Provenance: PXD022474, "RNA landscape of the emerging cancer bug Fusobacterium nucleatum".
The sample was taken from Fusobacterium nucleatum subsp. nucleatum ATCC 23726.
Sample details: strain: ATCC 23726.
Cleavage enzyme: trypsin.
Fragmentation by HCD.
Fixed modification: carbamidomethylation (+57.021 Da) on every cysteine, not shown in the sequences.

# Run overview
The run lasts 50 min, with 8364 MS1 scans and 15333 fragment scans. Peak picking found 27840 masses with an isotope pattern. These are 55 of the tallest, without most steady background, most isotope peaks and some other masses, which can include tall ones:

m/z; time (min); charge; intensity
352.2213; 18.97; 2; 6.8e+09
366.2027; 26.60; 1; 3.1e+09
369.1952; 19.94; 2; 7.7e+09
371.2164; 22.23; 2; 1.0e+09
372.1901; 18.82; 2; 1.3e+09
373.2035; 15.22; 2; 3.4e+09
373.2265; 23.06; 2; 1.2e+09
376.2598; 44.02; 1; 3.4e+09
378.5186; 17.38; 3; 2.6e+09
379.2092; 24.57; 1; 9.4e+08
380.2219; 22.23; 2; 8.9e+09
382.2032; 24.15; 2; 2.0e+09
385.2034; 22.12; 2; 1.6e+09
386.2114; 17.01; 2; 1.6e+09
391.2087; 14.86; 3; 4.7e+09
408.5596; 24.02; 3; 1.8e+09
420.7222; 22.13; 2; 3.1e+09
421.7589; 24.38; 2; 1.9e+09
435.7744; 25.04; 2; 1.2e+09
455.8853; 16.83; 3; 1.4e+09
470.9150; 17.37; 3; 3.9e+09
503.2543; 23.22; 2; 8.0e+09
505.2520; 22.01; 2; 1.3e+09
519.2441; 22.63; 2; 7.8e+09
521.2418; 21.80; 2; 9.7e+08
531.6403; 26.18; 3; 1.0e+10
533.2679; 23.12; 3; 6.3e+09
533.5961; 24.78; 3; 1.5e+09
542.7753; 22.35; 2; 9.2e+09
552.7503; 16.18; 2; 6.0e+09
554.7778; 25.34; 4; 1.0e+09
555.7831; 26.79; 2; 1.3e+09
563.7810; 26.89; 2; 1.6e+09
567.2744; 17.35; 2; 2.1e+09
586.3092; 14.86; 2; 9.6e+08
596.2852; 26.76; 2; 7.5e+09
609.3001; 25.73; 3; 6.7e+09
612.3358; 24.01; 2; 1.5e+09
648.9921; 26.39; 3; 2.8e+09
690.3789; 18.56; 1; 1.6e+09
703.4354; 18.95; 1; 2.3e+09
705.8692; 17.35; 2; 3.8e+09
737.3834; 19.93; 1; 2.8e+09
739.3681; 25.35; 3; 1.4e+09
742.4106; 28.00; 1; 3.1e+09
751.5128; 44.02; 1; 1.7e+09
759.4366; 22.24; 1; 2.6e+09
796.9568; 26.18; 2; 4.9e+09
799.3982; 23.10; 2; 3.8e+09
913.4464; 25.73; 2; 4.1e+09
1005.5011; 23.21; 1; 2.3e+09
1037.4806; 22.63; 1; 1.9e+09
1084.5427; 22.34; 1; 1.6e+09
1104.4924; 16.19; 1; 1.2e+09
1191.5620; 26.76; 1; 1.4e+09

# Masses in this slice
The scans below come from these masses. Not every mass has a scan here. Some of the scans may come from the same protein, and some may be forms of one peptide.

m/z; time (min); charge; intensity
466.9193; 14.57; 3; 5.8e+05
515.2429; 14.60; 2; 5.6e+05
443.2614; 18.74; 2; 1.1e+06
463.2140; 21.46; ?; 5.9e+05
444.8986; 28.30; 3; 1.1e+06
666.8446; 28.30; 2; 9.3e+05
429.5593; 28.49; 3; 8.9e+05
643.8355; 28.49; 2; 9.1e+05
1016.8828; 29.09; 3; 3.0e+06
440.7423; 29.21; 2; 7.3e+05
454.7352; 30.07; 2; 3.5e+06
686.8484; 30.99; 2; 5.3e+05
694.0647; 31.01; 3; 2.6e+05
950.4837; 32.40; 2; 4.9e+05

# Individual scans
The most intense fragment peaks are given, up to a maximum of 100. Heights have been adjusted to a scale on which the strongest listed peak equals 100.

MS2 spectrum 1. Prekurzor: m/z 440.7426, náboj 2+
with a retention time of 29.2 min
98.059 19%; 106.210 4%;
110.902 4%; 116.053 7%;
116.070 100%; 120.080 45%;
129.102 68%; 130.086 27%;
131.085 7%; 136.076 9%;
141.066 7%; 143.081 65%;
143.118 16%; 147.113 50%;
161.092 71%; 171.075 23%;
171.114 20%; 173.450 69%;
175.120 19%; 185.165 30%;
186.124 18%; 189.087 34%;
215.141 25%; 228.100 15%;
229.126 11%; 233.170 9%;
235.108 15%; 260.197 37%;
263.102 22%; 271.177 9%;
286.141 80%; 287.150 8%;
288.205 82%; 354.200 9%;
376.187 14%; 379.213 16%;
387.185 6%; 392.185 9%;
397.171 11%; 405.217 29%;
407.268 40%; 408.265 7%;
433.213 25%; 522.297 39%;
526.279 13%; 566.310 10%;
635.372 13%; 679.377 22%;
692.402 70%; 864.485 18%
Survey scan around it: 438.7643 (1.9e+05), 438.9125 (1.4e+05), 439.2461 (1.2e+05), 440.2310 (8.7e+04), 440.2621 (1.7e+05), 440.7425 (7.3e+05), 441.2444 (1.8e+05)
Labelled peaks: 147.113 -> y1 | 260.197 -> y2 | 407.268 -> y3 | 522.297 -> y4 | 635.372 -> y5 | 692.402 -> y6 | 189.087 -> b2 | 129.102 -> y1-H2O | 130.086 -> y1-NH3 | 171.075 -> b2-H2O | 228.100 -> b3-H2O | 161.092 -> a2 | 286.141 -> internal-GID | 376.187 -> internal-IDF | 120.080 -> immonium F
Suggested sequence: STGIDFLK - 99%
From: Autotransporter beta-domain protein (HMPREF0397_1762, D5REX7)

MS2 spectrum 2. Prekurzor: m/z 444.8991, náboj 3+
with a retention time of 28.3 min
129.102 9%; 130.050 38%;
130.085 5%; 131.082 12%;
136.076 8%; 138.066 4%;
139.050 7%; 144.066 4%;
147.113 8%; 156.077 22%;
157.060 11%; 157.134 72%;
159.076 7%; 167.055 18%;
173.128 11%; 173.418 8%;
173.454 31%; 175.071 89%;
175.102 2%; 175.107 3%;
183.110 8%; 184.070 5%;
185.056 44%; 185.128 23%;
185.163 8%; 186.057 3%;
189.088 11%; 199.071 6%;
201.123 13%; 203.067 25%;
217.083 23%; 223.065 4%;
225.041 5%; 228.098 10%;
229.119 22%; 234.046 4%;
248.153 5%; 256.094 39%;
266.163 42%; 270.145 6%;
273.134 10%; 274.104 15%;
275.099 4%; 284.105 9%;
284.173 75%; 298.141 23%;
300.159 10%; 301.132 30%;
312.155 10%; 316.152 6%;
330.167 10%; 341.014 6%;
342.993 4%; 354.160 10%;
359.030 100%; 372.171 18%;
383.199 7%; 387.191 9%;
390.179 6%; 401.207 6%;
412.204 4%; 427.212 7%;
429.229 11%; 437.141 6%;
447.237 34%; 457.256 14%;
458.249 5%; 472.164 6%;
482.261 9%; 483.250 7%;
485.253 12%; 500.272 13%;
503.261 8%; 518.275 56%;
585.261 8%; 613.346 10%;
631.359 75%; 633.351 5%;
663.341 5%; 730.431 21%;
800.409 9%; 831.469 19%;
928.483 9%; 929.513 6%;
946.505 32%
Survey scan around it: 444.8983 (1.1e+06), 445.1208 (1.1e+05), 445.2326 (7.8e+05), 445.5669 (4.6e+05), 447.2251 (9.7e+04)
Labelled peaks: 147.113 -> y1 | 284.173 -> y2 | 447.237 -> y3 | 518.275 -> y4 | 631.359 -> y5 | 730.431 -> y6 | 831.469 -> y7 | 946.505 -> y8 | 203.067 -> b2 | 274.104 -> b3 | 387.191 -> b4 | 129.102 -> y1-H2O | 130.085 -> y1-NH3 | 266.163 -> y2-H2O | 429.229 -> y3-H2O | 928.483 -> y8-H2O | 185.056 -> b2-H2O | 256.094 -> b3-H2O | 585.261 -> b6-H2O | 175.071 -> a2 | 298.141 -> internal-DTV-H2O | 300.159 -> internal-AID | 312.155 -> internal-IDT-H2O | 316.152 -> internal-DTV | 330.167 -> internal-IDT | 372.171 -> internal-AYH | 401.207 -> internal-AIDT | 485.253 -> internal-LAYH | 136.076 -> immonium Y
Suggested sequence: DSAIDTVLAYHK - 99%
From: Autotransporter beta-domain protein (HMPREF0397_1762, D5REX7)

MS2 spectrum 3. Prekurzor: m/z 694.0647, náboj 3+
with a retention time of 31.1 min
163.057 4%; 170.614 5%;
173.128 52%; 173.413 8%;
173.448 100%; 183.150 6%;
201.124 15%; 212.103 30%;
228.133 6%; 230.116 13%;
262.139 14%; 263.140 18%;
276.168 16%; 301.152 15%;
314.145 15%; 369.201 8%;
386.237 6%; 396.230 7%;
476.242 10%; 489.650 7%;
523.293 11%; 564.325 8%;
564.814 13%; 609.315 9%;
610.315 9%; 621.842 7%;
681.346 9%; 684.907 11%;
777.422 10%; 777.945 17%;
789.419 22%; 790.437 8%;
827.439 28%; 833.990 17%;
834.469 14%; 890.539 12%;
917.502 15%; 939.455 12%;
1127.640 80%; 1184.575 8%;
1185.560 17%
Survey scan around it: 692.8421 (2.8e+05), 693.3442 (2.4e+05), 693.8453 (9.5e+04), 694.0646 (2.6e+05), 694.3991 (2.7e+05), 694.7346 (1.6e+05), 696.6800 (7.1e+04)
Labelled peaks: 276.168 -> y2 | 476.242 -> y4 | 789.419 -> y7 | 917.502 -> y8 | 1127.640 -> y10 | 564.325 -> y10++ | 684.907 -> y13++ | 777.422 -> y15++ | 833.990 -> y16++ | 230.116 -> b3 | 301.152 -> b4 | 212.103 -> b3-H2O | 396.230 -> b5-H2O | 314.145 -> internal-NAGA
Suggested sequence: GTAALLNAGALPIKAEIAETR - 99%
From: Protein translocase subunit SecD (secD, D5RBP1)

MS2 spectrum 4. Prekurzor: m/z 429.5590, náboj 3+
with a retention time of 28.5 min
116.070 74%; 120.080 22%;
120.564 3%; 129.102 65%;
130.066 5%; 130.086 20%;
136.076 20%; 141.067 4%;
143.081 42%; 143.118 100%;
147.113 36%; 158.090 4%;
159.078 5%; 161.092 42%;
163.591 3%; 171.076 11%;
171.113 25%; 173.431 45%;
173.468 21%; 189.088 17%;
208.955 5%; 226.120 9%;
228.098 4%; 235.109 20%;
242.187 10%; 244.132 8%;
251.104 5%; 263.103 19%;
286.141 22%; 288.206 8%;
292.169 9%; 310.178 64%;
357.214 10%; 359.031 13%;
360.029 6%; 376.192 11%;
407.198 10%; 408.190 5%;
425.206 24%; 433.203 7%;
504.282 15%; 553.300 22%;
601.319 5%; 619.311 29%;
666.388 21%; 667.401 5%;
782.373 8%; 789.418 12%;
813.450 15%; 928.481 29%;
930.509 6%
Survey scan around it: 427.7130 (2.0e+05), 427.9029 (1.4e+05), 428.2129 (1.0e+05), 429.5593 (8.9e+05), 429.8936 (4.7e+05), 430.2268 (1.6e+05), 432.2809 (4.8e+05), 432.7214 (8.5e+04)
Relative to scan 1, this peptide measures about 406.18 Da heavier. The peaks in common include scan 1's b2 and y1. Moved by the same mass: that scan's y2 to 666.388 (y5 here), y3 to 813.450 (y6 here), y4 to 928.481 (y7 here).
Labelled peaks: 147.113 -> y1 | 310.178 -> y2 | 425.206 -> y3 | 553.300 -> y4 | 666.388 -> y5 | 813.450 -> y6 | 928.481 -> y7 | 189.088 -> b2 | 129.102 -> y1-H2O | 130.086 -> y1-NH3 | 292.169 -> y2-H2O | 407.198 -> y3-H2O | 171.076 -> b2-H2O | 228.098 -> b3-H2O | 161.092 -> a2 | 286.141 -> internal-GID | 357.214 -> internal-LKD | 504.282 -> internal-DFLK | 120.080 -> immonium F | 136.076 -> immonium Y
Suggested sequence: STGIDFLKDYK - 99%
From: Autotransporter beta-domain protein (HMPREF0397_1762, D5REX7)

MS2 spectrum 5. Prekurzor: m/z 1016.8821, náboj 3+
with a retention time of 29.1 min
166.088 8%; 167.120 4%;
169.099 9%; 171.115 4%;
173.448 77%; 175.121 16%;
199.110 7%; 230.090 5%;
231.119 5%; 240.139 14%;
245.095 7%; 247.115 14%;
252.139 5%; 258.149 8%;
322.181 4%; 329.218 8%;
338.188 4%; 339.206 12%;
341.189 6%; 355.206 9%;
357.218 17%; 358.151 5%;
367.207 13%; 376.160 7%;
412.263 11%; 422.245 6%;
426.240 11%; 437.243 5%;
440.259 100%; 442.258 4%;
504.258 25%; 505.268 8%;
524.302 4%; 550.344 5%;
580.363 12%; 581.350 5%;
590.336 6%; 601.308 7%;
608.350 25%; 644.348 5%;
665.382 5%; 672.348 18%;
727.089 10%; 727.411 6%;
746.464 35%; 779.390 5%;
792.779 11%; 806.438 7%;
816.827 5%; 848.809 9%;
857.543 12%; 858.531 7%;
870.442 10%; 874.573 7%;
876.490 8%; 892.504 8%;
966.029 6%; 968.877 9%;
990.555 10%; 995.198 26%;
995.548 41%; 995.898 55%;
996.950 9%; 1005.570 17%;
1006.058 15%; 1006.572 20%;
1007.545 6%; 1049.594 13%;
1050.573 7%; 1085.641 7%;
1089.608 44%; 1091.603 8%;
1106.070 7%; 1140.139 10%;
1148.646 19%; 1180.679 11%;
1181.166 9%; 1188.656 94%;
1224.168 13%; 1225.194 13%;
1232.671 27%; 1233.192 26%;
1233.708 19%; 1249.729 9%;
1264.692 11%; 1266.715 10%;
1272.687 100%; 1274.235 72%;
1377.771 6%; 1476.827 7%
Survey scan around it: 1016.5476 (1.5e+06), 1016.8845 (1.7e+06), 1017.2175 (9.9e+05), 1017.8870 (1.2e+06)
Labelled peaks: no assignments
Suggested sequence: unknown

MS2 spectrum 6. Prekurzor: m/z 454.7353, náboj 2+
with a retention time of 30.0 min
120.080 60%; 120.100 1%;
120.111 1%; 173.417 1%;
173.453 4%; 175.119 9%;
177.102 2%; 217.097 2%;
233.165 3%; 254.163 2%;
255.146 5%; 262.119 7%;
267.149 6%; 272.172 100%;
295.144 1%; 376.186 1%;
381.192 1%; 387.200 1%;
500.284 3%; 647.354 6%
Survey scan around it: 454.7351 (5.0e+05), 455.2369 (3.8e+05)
Labelled peaks: 175.119 -> y1 | 272.172 -> y2 | 387.200 -> y3 | 500.284 -> y4 | 647.354 -> y5 | 262.119 -> b3 | 254.163 -> y2-H2O | 255.146 -> y2-NH3 | 267.149 -> internal-FF-CO | 295.144 -> internal-FF | 376.186 -> internal-FID | 120.080 -> immonium F
Suggested sequence: GGFFIDPR - 99%
From: Autotransporter beta-domain protein (HMPREF0397_1762, D5REX7)

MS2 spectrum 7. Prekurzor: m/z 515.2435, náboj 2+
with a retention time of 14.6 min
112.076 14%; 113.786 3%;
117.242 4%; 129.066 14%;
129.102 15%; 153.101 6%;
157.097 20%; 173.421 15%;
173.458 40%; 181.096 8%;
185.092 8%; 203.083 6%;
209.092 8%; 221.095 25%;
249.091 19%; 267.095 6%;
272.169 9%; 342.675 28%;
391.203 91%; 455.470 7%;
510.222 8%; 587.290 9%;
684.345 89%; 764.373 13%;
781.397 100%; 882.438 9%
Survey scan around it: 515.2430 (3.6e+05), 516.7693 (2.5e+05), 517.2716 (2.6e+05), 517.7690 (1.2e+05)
Labelled peaks: 272.169 -> y2 | 587.290 -> y5 | 684.345 -> y6 | 342.675 -> y6++ | 781.397 -> y7 | 391.203 -> y7++ | 882.438 -> y8 | 249.091 -> b2 | 764.373 -> y7-NH3 | 185.092 -> b2-CH4SO | 221.095 -> a2
Suggested sequence: M[Oxidation]TPPSNNPR - 99%
From: Autotransporter beta-domain protein (HMPREF0397_1762, D5REX7)

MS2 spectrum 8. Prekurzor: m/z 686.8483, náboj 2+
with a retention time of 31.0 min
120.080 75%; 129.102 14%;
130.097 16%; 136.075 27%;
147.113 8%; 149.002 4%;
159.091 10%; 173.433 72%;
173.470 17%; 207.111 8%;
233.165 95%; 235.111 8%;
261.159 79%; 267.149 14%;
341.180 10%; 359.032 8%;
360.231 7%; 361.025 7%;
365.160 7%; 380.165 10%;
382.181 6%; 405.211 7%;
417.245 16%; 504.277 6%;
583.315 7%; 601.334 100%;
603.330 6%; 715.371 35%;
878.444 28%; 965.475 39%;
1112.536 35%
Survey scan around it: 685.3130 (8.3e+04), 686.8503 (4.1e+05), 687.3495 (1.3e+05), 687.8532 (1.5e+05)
Labelled peaks: 147.113 -> y1 | 360.231 -> y4 | 417.245 -> y5 | 504.277 -> y6 | 601.334 -> y7 | 715.371 -> y8 | 878.444 -> y9 | 965.475 -> y10 | 261.159 -> b2 | 1112.536 -> b10 | 129.102 -> y1-H2O | 583.315 -> y7-H2O | 233.165 -> a2 | 341.180 -> internal-PSGV | 120.080 -> immonium F | 136.075 -> immonium Y
Suggested sequence: LFFSYNPSGVGGK - 99%
From: Autotransporter domain-containing protein (CJ209_00550, A0A2N6TNE5)

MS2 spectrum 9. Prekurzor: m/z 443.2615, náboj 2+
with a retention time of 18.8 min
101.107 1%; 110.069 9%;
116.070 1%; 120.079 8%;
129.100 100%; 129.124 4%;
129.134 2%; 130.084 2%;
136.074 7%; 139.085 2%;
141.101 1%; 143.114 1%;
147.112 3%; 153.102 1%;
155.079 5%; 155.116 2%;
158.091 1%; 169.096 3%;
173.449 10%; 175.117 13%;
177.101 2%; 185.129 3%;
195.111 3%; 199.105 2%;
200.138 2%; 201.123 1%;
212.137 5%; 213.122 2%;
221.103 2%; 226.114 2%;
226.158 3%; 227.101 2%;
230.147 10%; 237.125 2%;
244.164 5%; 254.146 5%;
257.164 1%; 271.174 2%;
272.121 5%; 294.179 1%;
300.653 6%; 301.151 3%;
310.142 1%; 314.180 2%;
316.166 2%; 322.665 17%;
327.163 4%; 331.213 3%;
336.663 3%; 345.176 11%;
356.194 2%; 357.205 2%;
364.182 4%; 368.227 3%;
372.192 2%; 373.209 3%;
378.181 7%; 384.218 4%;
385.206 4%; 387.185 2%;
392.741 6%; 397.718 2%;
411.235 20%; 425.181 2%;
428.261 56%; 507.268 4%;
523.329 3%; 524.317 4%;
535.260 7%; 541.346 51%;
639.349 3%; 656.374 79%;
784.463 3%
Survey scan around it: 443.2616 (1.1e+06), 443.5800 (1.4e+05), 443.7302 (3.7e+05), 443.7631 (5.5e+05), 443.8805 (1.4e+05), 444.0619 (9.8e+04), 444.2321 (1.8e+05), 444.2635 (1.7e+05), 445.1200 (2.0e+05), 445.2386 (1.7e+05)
Labelled peaks: 175.117 -> y1 | 331.213 -> y3 | 428.261 -> y4 | 541.346 -> y5 | 271.174 -> y5++ | 656.374 -> y6 | 784.463 -> y7 | 392.741 -> y7++ | 230.147 -> b2 | 345.176 -> b3 | 158.091 -> y1-NH3 | 257.164 -> y2-NH3 | 314.180 -> y3-NH3 | 411.235 -> y4-NH3 | 524.317 -> y5-NH3 | 639.349 -> y6-NH3 | 384.218 -> y7-NH3++ | 212.137 -> b2-H2O | 213.122 -> b2-NH3 | 327.163 -> b3-H2O | 155.079 -> internal-PG | 101.107 -> immonium K
Suggested sequence: TKDLPGVR - 99%
From: Small ribosomal subunit protein uS12 (rpsL, Q8RIL9)

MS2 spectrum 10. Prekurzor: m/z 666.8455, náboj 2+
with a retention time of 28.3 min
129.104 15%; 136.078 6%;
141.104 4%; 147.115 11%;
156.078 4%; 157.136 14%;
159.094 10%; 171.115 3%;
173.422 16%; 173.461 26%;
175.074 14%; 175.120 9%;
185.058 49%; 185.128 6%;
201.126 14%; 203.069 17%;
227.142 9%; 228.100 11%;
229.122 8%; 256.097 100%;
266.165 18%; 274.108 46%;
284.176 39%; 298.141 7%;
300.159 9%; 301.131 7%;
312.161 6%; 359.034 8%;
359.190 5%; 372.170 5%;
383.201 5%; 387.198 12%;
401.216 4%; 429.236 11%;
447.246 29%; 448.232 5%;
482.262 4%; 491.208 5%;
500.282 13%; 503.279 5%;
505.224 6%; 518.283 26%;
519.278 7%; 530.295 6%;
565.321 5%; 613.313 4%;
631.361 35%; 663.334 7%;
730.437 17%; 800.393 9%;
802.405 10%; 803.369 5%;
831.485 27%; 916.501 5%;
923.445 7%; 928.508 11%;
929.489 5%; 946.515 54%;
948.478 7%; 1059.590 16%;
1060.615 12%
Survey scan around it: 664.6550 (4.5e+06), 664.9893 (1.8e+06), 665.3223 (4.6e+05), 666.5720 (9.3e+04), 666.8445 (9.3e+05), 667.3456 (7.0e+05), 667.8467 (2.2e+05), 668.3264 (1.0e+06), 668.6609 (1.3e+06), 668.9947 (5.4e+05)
Same neutral mass as scan 2, at another charge and at about the same time. The peaks in common include that scan's y1, y2, y3, y4, y5, y6, y7 and y8.
Labelled peaks: 147.115 -> y1 | 284.176 -> y2 | 447.246 -> y3 | 518.283 -> y4 | 631.361 -> y5 | 730.437 -> y6 | 831.485 -> y7 | 946.515 -> y8 | 1059.590 -> y9 | 530.295 -> y9++ | 203.069 -> b2 | 274.108 -> b3 | 387.198 -> b4 | 129.104 -> y1-H2O | 266.165 -> y2-H2O | 928.508 -> y8-H2O | 929.489 -> y8-NH3 | 185.058 -> b2-H2O | 256.097 -> b3-H2O | 175.074 -> a2 | 201.126 -> internal-TV | 229.122 -> internal-ID | 300.159 -> internal-AID | 301.131 -> internal-YH | 372.170 -> internal-AYH | 136.078 -> immonium Y
Suggested sequence: DSAIDTVLAYHK - 99%
From: Autotransporter beta-domain protein (HMPREF0397_1762, D5REX7)

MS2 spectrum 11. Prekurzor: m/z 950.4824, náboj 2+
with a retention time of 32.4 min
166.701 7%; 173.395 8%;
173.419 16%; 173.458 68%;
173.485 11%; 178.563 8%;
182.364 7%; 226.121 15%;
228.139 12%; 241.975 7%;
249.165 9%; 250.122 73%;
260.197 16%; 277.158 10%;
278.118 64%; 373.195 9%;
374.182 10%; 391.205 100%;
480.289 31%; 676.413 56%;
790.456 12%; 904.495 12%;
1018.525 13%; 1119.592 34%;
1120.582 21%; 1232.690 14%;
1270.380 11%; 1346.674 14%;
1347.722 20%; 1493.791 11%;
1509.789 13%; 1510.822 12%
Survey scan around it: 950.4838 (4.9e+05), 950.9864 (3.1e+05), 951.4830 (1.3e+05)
Labelled peaks: 260.197 -> y2 | 480.289 -> y4 | 676.413 -> y6 | 790.456 -> y7 | 904.495 -> y8 | 1119.592 -> y10 | 1232.690 -> y11 | 1509.789 -> y13 | 278.118 -> b2 | 391.205 -> b3 | 373.195 -> b3-H2O | 374.182 -> b3-NH3 | 250.122 -> a2 | 228.139 -> internal-NL | 249.165 -> internal-YL-CO | 277.158 -> internal-YL
Suggested sequence: NYLYNLTNNNPVGYLK - 99%
From: Autotransporter beta-domain protein (HMPREF0397_1762, D5REX7)

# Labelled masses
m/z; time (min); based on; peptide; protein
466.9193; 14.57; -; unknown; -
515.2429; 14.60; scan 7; M[Oxidation]TPPSNNPR; Autotransporter beta-domain protein (D5REX7)
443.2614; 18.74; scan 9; TKDLPGVR; rpsL
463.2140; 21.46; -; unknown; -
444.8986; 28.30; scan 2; DSAIDTVLAYHK; Autotransporter beta-domain protein (D5REX7)
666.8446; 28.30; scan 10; DSAIDTVLAYHK; Autotransporter beta-domain protein (D5REX7)
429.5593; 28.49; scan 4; STGIDFLKDYK; Autotransporter beta-domain protein (D5REX7)
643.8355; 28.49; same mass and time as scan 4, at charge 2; STGIDFLKDYK; Autotransporter beta-domain protein (D5REX7)
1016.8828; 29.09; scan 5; unknown; -
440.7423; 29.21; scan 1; STGIDFLK; Autotransporter beta-domain protein (D5REX7)
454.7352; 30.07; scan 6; GGFFIDPR; Autotransporter beta-domain protein (D5REX7)
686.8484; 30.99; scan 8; LFFSYNPSGVGGK; Autotransporter domain-containing protein (A0A2N6TNE5)
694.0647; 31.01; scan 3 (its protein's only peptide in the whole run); GTAALLNAGALPIKAEIAETR; secD (rests on one peptide)
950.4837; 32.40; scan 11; NYLYNLTNNNPVGYLK; Autotransporter beta-domain protein (D5REX7)

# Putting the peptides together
- Scans 1, 2, 4, 6, 7, 10 and 11: 6 peptides of Autotransporter beta-domain protein (HMPREF0397_1762, D5REX7). These scans cover residues 1159-1167, 1175-1182, 1203-1213 and 1221-1248 of its 1501 residues.